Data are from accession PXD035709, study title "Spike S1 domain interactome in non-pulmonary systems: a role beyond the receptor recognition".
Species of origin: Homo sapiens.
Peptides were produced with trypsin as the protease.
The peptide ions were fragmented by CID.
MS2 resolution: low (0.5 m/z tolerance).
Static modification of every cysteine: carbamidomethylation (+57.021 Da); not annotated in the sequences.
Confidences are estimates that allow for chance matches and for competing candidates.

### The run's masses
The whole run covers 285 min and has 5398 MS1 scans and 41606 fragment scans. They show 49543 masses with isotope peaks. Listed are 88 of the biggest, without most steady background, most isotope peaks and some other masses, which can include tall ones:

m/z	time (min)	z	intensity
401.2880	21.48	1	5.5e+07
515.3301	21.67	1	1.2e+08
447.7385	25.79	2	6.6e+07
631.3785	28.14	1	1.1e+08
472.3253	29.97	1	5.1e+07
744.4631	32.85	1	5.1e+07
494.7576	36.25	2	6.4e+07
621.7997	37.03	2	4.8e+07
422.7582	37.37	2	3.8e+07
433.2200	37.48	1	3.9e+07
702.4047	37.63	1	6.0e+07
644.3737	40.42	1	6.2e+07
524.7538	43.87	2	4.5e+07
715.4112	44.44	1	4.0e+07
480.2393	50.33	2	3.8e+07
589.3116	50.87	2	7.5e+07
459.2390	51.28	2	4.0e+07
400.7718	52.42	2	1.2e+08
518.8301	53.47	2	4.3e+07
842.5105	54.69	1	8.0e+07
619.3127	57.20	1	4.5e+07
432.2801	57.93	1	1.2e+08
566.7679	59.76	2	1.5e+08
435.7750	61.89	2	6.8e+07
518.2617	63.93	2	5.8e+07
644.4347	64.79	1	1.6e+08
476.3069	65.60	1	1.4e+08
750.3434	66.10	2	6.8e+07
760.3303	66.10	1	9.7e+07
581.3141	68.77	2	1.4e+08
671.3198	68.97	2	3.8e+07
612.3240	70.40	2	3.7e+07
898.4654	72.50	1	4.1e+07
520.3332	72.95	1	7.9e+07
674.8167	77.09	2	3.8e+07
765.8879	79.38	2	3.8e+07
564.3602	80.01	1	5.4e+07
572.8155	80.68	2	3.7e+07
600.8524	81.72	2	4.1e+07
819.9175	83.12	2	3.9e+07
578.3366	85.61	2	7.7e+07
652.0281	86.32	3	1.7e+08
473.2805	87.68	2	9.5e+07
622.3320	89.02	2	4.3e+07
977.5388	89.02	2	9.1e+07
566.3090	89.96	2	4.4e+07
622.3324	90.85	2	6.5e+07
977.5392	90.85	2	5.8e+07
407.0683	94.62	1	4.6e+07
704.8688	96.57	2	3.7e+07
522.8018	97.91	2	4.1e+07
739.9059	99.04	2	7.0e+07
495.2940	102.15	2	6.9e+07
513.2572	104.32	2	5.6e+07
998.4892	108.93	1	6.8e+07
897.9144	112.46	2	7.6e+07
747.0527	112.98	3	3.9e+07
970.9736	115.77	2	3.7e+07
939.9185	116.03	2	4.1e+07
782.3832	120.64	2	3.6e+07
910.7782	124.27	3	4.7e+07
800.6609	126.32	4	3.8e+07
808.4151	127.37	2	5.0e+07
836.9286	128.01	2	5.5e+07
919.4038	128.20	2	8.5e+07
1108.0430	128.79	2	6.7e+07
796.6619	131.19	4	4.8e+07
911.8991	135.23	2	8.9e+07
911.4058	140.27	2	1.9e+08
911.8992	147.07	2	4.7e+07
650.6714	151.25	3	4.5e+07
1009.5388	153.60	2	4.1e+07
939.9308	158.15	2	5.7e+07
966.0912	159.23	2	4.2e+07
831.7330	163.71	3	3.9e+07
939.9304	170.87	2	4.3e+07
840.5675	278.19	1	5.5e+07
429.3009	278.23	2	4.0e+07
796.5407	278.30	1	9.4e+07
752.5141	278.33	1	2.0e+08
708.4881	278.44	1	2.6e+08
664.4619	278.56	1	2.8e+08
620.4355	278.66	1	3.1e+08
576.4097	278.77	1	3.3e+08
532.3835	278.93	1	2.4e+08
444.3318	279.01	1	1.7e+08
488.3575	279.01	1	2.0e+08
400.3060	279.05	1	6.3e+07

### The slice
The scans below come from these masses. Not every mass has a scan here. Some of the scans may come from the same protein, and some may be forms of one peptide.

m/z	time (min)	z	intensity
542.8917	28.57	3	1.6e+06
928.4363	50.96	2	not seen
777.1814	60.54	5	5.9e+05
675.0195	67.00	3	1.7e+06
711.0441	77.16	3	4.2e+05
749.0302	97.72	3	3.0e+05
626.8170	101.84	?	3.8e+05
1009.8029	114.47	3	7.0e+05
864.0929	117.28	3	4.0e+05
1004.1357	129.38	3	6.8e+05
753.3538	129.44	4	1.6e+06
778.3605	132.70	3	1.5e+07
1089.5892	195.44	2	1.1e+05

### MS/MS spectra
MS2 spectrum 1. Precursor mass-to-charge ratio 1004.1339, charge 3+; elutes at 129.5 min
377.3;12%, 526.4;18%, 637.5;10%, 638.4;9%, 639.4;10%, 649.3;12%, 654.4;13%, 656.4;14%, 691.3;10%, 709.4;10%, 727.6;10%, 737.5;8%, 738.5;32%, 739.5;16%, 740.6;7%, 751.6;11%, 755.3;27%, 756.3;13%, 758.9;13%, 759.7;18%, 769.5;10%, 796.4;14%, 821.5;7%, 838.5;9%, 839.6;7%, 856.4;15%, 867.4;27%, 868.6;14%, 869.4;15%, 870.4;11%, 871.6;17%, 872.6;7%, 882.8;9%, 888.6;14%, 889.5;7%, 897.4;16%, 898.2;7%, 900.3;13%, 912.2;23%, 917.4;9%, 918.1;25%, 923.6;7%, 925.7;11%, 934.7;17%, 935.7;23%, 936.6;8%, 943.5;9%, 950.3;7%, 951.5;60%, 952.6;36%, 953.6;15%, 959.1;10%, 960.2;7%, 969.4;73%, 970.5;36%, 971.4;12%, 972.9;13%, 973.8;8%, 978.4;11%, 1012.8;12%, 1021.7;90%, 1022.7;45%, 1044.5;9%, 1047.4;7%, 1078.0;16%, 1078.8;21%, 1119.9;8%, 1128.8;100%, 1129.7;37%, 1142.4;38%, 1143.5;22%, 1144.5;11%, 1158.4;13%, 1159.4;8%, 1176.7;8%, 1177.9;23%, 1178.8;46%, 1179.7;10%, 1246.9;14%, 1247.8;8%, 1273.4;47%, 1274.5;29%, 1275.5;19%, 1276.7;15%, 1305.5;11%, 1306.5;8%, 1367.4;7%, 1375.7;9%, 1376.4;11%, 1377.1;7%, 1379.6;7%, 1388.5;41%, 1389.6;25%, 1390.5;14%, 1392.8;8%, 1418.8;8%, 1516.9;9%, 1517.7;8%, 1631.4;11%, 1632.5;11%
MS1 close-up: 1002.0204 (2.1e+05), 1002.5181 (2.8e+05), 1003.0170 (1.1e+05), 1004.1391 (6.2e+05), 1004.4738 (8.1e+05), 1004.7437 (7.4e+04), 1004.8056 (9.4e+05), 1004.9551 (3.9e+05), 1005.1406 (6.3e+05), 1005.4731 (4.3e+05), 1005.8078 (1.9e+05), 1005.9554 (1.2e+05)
Annotation: y3 +AMR = 377.3, y6 +TME = 738.5, y7 +E = 867.4, y9 +FQ = 1142.4, y10 +M = 1273.4, y11 +D = 1388.5, y16++ = 972.9, y17++ +P = 1021.7, y18++ +I = 1078.0, y19++ +T = 1128.8, y20++ +V = 1177.9, y21++ +H = 1246.9, y23+++ +NG = 888.6, y24++ +S = 1375.7, b6 = 656.4, b7 +V = 755.3, b8 +T = 856.4, b9 +I = 969.4, b13 = 1379.6, b16++ +DKD = 869.4, b25++ = 1418.8, y8-NH3 = 978.4, b9-H2O = 951.5, y10++ or y5 = 637.5, y6 13C = 739.5, b7 13C = 756.3, y7 13C = 868.6, b9-H2O 13C = 952.6, b9 13C = 970.5, y9 13C = 1143.5, y10 13C = 1274.5, y11 13C = 1389.6
Putative peptide: FLSNGHVTIPGQQDKDMFQETMEAMR - 99%
Protein: Myosin-9 (MYH9, P35579)

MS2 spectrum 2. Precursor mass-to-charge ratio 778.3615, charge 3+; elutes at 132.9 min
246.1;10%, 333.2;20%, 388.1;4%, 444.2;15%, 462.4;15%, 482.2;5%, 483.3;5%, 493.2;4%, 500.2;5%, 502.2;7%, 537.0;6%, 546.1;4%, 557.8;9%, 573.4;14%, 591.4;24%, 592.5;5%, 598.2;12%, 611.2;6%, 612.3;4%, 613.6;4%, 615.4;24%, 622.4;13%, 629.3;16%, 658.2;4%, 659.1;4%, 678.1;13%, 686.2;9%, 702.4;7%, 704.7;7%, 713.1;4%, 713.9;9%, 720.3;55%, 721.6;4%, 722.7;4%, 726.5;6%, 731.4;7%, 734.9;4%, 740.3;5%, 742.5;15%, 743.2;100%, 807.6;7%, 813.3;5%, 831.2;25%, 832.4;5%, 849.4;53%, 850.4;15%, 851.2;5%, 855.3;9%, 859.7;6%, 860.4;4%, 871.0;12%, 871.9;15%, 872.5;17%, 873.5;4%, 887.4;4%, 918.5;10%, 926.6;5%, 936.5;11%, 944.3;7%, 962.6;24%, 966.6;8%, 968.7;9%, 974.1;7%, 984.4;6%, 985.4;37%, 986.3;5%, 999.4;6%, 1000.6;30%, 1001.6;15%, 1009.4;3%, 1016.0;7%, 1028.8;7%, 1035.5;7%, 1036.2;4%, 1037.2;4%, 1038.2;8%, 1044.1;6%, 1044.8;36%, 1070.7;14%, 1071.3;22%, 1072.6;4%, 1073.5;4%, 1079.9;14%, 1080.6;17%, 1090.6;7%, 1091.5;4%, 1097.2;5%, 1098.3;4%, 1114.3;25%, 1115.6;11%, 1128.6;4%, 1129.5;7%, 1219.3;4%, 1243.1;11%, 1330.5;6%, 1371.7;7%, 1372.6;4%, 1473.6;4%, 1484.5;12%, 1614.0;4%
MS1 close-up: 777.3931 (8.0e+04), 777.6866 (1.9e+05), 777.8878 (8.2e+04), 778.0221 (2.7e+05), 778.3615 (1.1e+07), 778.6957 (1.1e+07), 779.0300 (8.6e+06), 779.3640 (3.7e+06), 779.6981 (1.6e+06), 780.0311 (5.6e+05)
Annotation: y2 +AR = 246.1, y3 +S = 333.2, y4 +E = 462.4, y5 +E = 591.4, y6 +E = 720.3, y7 +E = 849.4, y8 +L = 962.6, y9 +Q = 1090.6, y9++ = 546.1, y12++ +LEE = 731.4, b3 +MQQ = 388.1, b4 +N = 502.2, b5 +I = 615.4, b8 +QEL = 985.4, b9 +E = 1114.3, b9++ = 557.8, b10++ +E = 622.4, b11 +Q = 1371.7, b11++ = 686.2, b12 +L = 1484.5, b13++ +E = 807.6, b14++ +E = 871.9, b15++ +E = 936.5, b17++ +ES = 1044.8, b18++ +A = 1079.9, y4-H2O = 444.2, y5-H2O = 573.4, y6-H2O = 702.4, y7-H2O = 831.2, b5-NH3 = 598.2, b6-NH3 = 726.5, b7-NH3 = 855.3, b12++ or b6 = 743.2, y5 13C = 592.5, y7 13C = 850.4, b8 13C = 986.3, y9 13C = 1091.5, b11 13C = 1372.6
Putative peptide: MQQNIQELEEQLEEEESAR - 99%
Protein: Myosin-9 (MYH9, P35579)

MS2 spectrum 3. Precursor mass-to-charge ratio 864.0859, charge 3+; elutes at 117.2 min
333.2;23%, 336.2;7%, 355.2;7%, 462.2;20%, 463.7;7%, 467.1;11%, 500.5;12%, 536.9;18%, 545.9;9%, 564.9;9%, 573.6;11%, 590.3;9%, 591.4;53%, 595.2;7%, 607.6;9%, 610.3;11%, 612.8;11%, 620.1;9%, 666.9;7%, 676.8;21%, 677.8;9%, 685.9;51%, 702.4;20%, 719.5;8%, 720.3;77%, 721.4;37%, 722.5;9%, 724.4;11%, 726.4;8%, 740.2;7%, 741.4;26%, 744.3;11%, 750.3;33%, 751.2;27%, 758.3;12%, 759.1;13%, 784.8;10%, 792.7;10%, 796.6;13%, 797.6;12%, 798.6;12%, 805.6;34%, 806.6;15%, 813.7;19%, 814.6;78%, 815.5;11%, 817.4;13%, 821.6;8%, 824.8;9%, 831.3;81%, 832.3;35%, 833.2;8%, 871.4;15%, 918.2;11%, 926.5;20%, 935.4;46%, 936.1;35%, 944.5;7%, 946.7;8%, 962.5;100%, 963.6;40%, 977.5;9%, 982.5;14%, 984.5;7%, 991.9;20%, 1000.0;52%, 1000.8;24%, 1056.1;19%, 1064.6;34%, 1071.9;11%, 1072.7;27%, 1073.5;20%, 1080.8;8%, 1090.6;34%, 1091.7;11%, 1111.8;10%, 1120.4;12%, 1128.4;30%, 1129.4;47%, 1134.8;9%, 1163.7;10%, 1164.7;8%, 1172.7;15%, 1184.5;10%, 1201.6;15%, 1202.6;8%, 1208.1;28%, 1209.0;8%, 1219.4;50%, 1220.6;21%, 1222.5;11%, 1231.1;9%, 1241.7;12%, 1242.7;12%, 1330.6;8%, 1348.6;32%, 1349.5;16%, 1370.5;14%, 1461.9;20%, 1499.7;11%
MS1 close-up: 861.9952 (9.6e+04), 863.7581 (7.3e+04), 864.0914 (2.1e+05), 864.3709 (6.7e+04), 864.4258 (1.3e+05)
Annotation: y3 +SAR = 333.2, y4 +E = 462.2, y5 +E = 591.4, y6 +E = 720.3, y8 +LE = 962.5, y9 +Q = 1090.6, y9++ = 545.9, y10 +E = 1219.4, y10++ = 610.3, y11 +E = 1348.6, y12 +L = 1461.9, y20++ = 1231.1, b6 = 758.3, b8++ +IQ = 500.5, b9 +E = 1128.4, b9++ = 564.9, b10 +L = 1241.7, b11 +E = 1370.5, b11++ = 685.9, b12 +E = 1499.7, b12++ = 750.3, b13++ +Q = 814.6, b15++ +LE = 935.4, b16++ +E = 1000.0, b17++ +E = 1064.6, b18++ +E = 1129.4, b19++ +S = 1172.7, b20++ +A = 1208.1, y6-H2O = 702.4, y8-H2O = 944.5, y11-H2O = 1330.6, b6-H2O = 740.2, b8-NH3 = 982.5, b19-H2O++ = 1163.7, b6-NH3 or b12-H2O++ = 741.4, b13-H2O++ or b20+++ = 805.6, b7 or b14++ = 871.4, y6 13C = 721.4, y8 13C = 963.6, y9 13C = 1091.7, y10 13C = 1220.6, y11 13C = 1349.5
Putative peptide: KKMQQNIQELEEQLEEEESAR via the M+1 peak - 90%
Protein: Myosin-9 (MYH9, P35579)

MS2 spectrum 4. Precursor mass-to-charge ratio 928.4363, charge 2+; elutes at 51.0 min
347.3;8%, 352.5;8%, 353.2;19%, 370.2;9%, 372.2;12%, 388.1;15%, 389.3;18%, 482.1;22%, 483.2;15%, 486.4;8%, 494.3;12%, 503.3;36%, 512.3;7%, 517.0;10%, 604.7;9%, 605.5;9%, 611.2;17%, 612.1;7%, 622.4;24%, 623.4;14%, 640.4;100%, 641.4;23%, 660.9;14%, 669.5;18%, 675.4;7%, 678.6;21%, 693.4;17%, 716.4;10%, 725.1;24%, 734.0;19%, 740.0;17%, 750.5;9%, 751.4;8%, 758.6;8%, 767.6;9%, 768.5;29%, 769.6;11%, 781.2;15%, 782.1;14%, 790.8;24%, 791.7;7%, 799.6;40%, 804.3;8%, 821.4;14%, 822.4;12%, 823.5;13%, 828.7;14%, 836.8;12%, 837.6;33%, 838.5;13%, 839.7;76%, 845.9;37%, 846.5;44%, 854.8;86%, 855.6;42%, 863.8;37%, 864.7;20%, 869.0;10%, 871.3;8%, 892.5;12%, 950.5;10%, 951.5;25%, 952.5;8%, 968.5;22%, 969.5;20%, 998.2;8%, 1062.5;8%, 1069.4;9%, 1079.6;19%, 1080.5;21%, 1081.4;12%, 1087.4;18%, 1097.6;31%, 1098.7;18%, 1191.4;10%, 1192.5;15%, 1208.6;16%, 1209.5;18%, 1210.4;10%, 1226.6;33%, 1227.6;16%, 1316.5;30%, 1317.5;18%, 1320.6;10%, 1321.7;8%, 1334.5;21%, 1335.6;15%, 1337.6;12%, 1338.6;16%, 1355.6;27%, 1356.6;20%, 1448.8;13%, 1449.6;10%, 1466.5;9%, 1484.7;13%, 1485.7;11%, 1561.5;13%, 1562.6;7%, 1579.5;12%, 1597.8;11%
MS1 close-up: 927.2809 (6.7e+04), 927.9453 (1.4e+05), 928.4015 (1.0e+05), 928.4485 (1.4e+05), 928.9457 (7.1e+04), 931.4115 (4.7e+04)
Annotation: y3 +LEK = 389.3, y4 +N = 503.3, y5 +H = 640.4, y6 +K = 768.5, y7 +A = 839.7, y8 +E = 968.5, y9 +E = 1097.6, y10 +E = 1226.6, y11 +E = 1355.6, y12 +E = 1484.7, y13 +L = 1597.8, y13++ = 799.6, y14++ +Q = 863.8, b9 = 1087.4, y3-NH3 = 372.2, y4-NH3 = 486.4, y5-H2O = 622.4, y6-H2O = 750.5, y8-H2O = 950.5, y8-NH3 = 951.5, y9-NH3 = 1080.5, y10-H2O = 1208.6, y11-NH3 = 1338.6, b3-H2O = 353.2, b5-H2O = 611.2, b9-H2O = 1069.4, b12++ or y12-H2O++ = 734.0, y5 13C = 641.4, y6 13C = 769.6, y8-NH3 13C = 952.5, y9-NH3 13C = 1081.4, y9 13C = 1098.7, y10 13C = 1227.6, y11 13C = 1356.6, y12 13C = 1485.7
Putative peptide: EQLEEEEEAKHNLEK via the M+1 peak - 90%
Protein: Myosin-9 (MYH9, P35579)

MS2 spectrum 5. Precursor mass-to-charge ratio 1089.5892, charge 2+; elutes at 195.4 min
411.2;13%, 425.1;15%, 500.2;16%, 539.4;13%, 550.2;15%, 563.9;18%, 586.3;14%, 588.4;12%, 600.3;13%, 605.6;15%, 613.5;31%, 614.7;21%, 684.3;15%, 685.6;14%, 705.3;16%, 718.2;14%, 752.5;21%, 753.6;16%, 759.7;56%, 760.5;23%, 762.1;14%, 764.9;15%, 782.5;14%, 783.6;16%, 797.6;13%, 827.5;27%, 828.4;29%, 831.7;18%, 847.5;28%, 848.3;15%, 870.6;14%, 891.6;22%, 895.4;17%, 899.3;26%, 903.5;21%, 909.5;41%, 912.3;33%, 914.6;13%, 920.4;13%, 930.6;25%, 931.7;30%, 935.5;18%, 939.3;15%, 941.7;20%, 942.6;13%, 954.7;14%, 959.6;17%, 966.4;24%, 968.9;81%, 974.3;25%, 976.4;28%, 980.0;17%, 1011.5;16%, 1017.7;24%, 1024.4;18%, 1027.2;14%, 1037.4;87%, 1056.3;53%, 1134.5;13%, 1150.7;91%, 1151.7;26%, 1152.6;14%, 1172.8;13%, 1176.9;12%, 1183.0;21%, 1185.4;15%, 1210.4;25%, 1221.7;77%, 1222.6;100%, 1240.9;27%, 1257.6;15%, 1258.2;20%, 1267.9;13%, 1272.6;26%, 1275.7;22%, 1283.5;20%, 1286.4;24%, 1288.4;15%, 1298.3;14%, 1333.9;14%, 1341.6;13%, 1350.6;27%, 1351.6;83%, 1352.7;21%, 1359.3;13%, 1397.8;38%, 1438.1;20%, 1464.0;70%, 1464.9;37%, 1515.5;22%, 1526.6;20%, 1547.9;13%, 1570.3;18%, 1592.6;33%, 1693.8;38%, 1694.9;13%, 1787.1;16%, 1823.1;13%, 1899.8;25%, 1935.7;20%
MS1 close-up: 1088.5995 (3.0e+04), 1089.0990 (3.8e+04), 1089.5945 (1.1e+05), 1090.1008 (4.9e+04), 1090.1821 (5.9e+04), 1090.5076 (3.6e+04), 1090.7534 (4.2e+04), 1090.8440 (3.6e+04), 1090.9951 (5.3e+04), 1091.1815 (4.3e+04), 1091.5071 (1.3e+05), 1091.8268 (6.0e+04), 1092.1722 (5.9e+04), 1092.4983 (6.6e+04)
Annotation: y3 +FMK = 425.1, y7 = 909.5, y8 +K = 1037.4, y9 +L = 1150.7, y10 +A = 1221.7, y11 +E = 1350.6, y12 +I = 1464.0, y13 +E = 1592.6, y14 +T = 1693.8, y14++ = 847.5, y15 +E = 1823.1, y15++ = 912.3, y16++ +L = 968.9, b7 = 827.5, b12 = 1397.8, b13 +E = 1526.6, b8-NH3 = 939.3, y9 13C = 1151.7, y12 13C = 1464.9, y14 13C = 1694.9
Putative peptide: LQLETEIEALKEELLFMK via the M+1 peak - 85%; alternatively LQ[+0.9840]LETEIEALKEELLFMK - 5%
Deamidation and a 13C precursor both add about 1 Da.
Protein: Keratin, type I cytoskeletal 18 (KRT18, P05783) (or a close relative)

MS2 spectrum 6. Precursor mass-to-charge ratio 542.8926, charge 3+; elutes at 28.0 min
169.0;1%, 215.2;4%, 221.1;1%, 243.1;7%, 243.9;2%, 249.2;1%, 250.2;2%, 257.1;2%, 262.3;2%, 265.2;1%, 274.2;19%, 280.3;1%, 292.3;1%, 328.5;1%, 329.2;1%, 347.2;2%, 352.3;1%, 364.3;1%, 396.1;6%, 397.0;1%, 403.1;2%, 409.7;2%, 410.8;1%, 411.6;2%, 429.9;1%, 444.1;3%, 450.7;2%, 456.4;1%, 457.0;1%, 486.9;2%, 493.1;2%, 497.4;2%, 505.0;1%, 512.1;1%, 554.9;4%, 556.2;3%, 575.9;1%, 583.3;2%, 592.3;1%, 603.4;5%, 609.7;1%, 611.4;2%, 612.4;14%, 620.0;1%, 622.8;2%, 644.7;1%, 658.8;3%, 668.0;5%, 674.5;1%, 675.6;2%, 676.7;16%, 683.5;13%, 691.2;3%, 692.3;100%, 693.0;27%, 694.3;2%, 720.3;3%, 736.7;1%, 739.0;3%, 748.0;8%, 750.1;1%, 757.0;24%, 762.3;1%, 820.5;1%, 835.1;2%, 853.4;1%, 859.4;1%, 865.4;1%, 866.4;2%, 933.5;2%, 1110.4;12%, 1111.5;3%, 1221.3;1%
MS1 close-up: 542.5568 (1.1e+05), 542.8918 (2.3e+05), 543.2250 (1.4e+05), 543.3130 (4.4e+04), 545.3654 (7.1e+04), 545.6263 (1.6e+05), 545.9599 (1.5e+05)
Annotation: y2 +VR = 274.2, y10++ = 554.9, y11++ +D = 612.4, y12++ +C = 692.3, y13++ +E = 757.0, b2 +IE = 243.1, b8 = 933.5, b12++ = 676.7, y2-NH3 = 257.1, y11-H2O++ = 603.4, a2 = 215.2, y12-H2O++ or y12-NH3++ = 683.5
Putative peptide: IECDDKGDGSCDVR via the M+1 peak - 90%
Protein: Filamin-A (FLNA, P21333) (or a close relative)

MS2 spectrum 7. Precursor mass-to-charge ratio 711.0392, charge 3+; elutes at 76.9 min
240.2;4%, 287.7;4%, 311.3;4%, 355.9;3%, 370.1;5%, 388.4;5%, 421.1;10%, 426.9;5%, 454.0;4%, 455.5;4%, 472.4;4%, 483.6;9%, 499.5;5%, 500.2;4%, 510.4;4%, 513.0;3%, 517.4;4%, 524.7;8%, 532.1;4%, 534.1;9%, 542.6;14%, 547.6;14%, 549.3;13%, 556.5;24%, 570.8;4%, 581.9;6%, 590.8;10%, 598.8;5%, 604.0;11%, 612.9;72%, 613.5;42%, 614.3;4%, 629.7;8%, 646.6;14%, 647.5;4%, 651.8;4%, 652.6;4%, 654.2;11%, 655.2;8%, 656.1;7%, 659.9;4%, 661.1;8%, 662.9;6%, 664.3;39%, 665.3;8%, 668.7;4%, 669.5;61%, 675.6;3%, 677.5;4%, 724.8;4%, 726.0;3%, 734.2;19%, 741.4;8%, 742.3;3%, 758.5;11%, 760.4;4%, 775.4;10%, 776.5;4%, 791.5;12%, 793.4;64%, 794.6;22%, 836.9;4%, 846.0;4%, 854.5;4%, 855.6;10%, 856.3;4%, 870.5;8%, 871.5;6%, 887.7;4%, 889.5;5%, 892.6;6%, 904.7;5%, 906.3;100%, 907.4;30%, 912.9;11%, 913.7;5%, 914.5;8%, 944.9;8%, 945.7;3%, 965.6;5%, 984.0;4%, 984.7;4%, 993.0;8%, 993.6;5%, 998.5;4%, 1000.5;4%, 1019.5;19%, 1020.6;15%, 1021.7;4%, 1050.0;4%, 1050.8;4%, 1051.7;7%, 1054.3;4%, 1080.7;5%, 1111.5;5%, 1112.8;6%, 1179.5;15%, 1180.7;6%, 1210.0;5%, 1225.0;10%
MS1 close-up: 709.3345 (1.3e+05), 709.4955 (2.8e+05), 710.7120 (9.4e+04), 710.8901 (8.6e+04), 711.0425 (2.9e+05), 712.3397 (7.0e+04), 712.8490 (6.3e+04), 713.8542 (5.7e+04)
Annotation: y3 +NCK = 421.1, y4 +Q = 549.3, y5 +D = 664.3, y6 +E = 793.4, y7 +L = 906.3, y8 +I = 1019.5, y8++ = 510.4, y15++ = 944.9, b3 +LKK = 370.1, b6 +LEE = 741.4, b7 +E = 870.5, b8 +Q = 998.5, b9 +I = 1111.5, b9++ = 556.5, b10++ +I = 612.9, b11++ +L = 669.5, b12++ +E = 734.2, b13++ +D = 791.5, b14++ +Q = 855.6, b15++ +N = 912.9, y6-H2O = 775.4, b10-H2O++ = 604.0, y5 13C = 665.3, b6 13C = 742.3, y6-H2O 13C = 776.5, y6 13C = 794.6, y7 13C = 907.4, y8 13C = 1020.6
Putative peptide: LKKLEEEQIILEDQNCK via the M+1 peak - 80%; alternatively LKKLEEEQ[+0.9840]IILEDQNCK - 5%; alternatively something else - 15%
Deamidation and a 13C precursor both add about 1 Da.
Protein: Myosin-9 (MYH9, P35579)

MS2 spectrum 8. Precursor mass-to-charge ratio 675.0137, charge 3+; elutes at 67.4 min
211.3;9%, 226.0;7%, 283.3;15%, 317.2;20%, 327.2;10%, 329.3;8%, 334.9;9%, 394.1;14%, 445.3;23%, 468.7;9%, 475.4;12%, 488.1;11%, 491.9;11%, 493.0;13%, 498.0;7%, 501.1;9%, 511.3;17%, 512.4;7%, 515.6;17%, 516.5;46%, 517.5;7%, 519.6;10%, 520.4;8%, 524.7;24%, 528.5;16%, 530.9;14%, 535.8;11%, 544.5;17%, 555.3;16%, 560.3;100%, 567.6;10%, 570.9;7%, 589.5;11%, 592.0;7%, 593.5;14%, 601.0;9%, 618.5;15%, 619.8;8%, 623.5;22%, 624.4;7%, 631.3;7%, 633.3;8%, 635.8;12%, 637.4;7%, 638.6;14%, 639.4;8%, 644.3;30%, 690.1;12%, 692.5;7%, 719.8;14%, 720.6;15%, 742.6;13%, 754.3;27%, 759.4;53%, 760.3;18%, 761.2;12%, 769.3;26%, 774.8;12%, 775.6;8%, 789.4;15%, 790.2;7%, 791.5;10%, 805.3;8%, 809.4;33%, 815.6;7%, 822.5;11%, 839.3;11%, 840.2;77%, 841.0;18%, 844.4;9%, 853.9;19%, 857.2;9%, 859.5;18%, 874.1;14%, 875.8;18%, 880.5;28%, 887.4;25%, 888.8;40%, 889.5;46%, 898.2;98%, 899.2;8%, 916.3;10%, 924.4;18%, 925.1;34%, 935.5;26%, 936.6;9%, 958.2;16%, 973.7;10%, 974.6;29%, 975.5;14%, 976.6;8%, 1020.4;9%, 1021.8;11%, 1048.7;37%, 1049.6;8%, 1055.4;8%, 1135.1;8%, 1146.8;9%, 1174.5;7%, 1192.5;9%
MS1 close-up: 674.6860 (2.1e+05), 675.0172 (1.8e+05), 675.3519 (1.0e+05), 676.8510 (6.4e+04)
Annotation: y3 +AAR = 317.2, y4 +Q = 445.3, y6 +QA = 644.3, y7 +D = 759.4, y13++ = 720.6, y16++ +EQV = 898.2, b7 = 822.5, b8 +L = 935.5, b9 +L = 1048.7, b9++ = 524.7, b13++ = 754.3, b15++ +AQ = 853.9, b16++ +A = 889.5, b17++ +A = 925.1, b7-NH3 = 805.3, a3 = 329.3, y5 or b9-NH3++ = 516.5, y7 13C = 760.3, b8 13C = 936.6, b9 13C = 1049.6
Putative peptide: VQEQVHTLLSQ[+0.9840]DQAQAAR - 40%; alternatively VQEQVHTLLSQDQAQAAR via the M+1 peak - 20%; alternatively VQEQ[+0.9840]VHTLLSQDQAQAAR - 20%; alternatively VQ[+0.9840]EQVHTLLSQDQAQAAR - 10%
Protein: Cytoskeleton-associated protein 4 (CKAP4, Q07065)

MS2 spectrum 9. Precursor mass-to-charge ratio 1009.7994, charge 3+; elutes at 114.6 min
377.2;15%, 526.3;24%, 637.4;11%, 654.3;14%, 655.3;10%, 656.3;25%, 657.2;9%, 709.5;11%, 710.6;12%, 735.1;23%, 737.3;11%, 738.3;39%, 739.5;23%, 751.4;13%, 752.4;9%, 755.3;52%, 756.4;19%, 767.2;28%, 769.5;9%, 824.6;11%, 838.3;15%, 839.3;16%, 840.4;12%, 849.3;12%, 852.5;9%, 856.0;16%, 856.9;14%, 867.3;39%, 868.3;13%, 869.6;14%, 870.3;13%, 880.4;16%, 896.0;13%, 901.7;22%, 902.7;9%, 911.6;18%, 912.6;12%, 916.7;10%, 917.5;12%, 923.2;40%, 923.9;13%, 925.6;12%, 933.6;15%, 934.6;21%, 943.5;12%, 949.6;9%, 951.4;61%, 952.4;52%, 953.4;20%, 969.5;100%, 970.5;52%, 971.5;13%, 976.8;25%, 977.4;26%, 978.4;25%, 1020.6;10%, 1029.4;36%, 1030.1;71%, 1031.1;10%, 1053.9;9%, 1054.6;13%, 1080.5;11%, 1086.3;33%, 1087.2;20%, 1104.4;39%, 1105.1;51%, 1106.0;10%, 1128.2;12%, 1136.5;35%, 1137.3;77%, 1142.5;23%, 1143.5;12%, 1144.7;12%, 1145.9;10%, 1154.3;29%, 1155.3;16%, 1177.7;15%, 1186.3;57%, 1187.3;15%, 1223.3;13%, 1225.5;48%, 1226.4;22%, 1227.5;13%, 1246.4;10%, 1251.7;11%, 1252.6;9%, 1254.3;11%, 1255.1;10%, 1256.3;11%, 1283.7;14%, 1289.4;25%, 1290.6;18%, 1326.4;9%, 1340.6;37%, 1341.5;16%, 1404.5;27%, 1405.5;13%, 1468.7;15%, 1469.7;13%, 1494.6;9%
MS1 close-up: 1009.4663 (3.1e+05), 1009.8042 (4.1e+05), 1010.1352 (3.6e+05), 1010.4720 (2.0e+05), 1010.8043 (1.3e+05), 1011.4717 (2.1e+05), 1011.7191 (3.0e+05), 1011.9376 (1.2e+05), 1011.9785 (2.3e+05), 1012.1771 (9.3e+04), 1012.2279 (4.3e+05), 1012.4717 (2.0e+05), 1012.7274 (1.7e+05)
Annotation: y3 +AMR = 377.2, y6 +TME = 738.3, y7 +E = 867.3, y9 +FQ = 1142.5, y10 +M[+15.9949] = 1289.4, y11 +D = 1404.5, y17++ = 1029.4, y18++ +I = 1086.3, y19++ +T = 1136.5, y20++ +V = 1186.3, y23++ +NGH = 1340.6, b6 = 656.3, b7 +V = 755.3, b9 +TI = 969.5, b12 +PGQ = 1251.7, b16++ = 869.6, b19++ +M[+15.9949]FQ = 1080.5, y7-H2O = 849.3, b7-H2O = 737.3, b8-NH3 = 839.3, b9-H2O or b25+++ = 951.4, b6 13C = 657.2, b7 13C = 756.4, y7 13C = 868.3, b9 13C = 970.5, y9 13C = 1143.5, b12 13C = 1252.6, y10 13C = 1290.6, y11 13C = 1405.5
Putative peptide: FLSNGHVTIPGQQDKDM[+15.9949]FQETMEAMR via the M+1 peak - 25%; alternatively FLSNGHVTIPGQ[+0.9840]QDKDM[+15.9949]FQETMEAMR - 20%; alternatively FLSNGHVTIPGQQ[+0.9840]DKDM[+15.9949]FQETMEAMR - 15%; alternatively FLSN[+0.9840]GHVTIPGQQDKDM[+15.9949]FQETMEAMR - 15%; alternatively something else - 25%
Protein: Myosin-9 (MYH9, P35579), if the peptide is right

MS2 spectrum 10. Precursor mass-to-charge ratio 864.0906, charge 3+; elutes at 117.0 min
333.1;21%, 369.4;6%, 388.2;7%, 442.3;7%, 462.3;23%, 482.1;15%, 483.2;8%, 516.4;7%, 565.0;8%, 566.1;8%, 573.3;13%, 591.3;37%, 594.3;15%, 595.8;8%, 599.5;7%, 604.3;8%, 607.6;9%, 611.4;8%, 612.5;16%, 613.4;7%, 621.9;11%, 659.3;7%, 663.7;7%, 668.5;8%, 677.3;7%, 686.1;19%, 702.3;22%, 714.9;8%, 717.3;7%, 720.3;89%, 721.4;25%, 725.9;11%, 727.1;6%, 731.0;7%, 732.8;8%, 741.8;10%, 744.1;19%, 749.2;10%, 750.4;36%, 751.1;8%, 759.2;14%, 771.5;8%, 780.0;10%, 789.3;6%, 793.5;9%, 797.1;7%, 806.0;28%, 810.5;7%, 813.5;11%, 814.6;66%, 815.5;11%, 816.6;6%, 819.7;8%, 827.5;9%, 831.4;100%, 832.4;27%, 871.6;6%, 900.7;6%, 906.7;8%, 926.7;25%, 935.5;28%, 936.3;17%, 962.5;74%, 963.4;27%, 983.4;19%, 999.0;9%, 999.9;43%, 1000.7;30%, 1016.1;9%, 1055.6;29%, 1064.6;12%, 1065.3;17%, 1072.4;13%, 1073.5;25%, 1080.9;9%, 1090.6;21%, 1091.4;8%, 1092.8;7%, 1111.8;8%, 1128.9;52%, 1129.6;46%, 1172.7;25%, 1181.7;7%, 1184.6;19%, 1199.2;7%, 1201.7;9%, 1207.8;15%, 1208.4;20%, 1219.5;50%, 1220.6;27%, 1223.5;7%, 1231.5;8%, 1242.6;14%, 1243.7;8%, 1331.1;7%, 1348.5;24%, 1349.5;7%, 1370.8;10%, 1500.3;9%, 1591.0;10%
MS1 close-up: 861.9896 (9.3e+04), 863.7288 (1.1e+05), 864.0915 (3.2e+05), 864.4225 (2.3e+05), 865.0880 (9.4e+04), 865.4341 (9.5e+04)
Annotation: y3 +SAR = 333.1, y4 +E = 462.3, y5 +E = 591.3, y6 +E = 720.3, y8 +LE = 962.5, y8++ = 482.1, y9 +Q = 1090.6, y10 +E = 1219.5, y11 +E = 1348.5, y20++ = 1231.5, b3 +KKM = 388.2, b4 +Q = 516.4, b7 +QNI = 871.6, b9++ +QE = 565.0, b11 +LE = 1370.8, b11++ = 686.1, b12++ +E = 750.4, b13++ +Q = 814.6, b15++ +LE = 935.5, b16++ +E = 999.9, b17++ +E = 1064.6, b19++ +ES = 1172.7, b20++ +A = 1208.4, y5-H2O = 573.3, y6-H2O = 702.3, y7-H2O = 831.4, y9-H2O = 1072.4, y9-NH3 = 1073.5, b10-H2O++ = 612.5, b15-H2O++ = 926.7, b17-H2O++ = 1055.6, b20-H2O++ = 1199.2, b18++ or b9 = 1128.9, y6 13C = 721.4, y7-H2O 13C = 832.4, y8 13C = 963.4, y10 13C = 1220.6, y11 13C = 1349.5
Putative peptide: KKMQQNIQELEEQLEEEESAR via the M+1 peak - 55%; alternatively KKMQQN[+0.9840]IQELEEQLEEEESAR - 15%; alternatively KKMQQ[+0.9840]NIQELEEQLEEEESAR - 5%; alternatively KKMQQNIQ[+0.9840]ELEEQLEEEESAR - 5%; alternatively something else - 20%
Protein: Myosin-9 (MYH9, P35579)

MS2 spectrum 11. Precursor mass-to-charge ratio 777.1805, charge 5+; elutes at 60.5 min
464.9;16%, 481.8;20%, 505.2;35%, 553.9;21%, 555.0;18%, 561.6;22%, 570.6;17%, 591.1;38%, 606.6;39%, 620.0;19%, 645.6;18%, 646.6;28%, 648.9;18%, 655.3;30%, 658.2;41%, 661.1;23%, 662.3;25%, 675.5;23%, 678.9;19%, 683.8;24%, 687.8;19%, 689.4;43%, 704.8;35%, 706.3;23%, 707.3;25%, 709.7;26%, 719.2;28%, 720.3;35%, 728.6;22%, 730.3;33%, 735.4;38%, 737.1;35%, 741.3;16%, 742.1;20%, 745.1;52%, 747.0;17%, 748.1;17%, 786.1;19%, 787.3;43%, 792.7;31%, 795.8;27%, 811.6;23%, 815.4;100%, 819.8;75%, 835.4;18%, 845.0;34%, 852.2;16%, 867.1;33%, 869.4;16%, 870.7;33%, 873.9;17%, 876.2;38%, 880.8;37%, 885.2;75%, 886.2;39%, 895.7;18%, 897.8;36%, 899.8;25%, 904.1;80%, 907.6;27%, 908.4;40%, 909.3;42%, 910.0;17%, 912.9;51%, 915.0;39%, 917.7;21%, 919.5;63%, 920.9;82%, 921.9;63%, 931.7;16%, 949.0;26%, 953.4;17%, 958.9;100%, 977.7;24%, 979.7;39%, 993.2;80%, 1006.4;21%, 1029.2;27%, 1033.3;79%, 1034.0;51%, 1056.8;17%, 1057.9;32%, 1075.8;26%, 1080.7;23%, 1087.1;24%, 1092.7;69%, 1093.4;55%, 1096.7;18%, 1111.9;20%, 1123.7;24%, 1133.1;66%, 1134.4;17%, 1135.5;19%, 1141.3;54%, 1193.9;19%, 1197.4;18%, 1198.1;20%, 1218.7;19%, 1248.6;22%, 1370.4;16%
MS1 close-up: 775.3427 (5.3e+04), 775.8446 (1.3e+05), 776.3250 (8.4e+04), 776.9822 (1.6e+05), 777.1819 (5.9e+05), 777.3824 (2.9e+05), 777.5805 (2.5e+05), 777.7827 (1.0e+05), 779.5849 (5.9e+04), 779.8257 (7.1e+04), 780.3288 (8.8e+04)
Annotation: y6 = 658.2, y8 +NF = 919.5, y9 +S = 1006.4, y10 +Q = 1134.4, y11 +N = 1248.6, y19++ = 1033.3, y21++ +SE = 1141.3, y31+++ = 1092.7, y32+++ +K = 1135.5, b9++ = 505.2, b14++ = 745.1, b16++ +LS = 845.0, b20++ = 1057.9, y17++ or b18-H2O++ = 949.0
Putative peptide: SFEN[+0.9840]KPPAHIAASHLSEPAKPAHSQNQSNFSSYSSK - 45%; alternatively SFENKPPAHIAASHLSEPAKPAHSQNQSNFSSYSSK via the M+1 peak - 20%; alternatively something else - 35%
Deamidation and a 13C precursor both add about 1 Da.
Protein: Tight junction protein 1 (TJP1, Q07157), if the peptide is right

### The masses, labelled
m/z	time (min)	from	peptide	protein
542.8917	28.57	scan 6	IECDDKGDGSCDVR via the M+1 peak	FLNA (or a close relative)
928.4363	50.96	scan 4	EQLEEEEEAKHNLEK via the M+1 peak	MYH9
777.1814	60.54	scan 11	SFEN[+0.9840]KPPAHIAASHLSEPAKPAHSQNQSNFSSYSSK (only a guess)	TJP1, if the peptide is right
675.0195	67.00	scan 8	VQEQVHTLLSQ[+0.9840]DQAQAAR (modification uncertain)	CKAP4
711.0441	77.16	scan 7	LKKLEEEQIILEDQNCK via the M+1 peak (uncertain)	MYH9
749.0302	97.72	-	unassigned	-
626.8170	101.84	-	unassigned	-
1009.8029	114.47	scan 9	FLSNGHVTIPGQQDKDM[+15.9949]FQETMEAMR via the M+1 peak (only a guess)	MYH9, if the peptide is right
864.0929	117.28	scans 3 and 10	KKMQQNIQELEEQLEEEESAR via the M+1 peak	MYH9
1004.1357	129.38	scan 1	FLSNGHVTIPGQQDKDMFQETMEAMR	MYH9
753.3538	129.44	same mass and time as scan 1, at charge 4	FLSNGHVTIPGQQDKDMFQETMEAMR	MYH9
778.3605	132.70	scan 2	MQQNIQELEEQLEEEESAR	MYH9
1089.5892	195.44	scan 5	LQLETEIEALKEELLFMK via the M+1 peak	KRT18 (or a close relative)

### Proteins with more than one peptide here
- Scans 1, 2, 3, 4, 7 and 10: 5 peptides of Myosin-9 (MYH9, P35579). These scans cover residues 302-327, 939-959, 973-989 and 1343-1357 of its 1960 residues. Scan 9 may belong here too.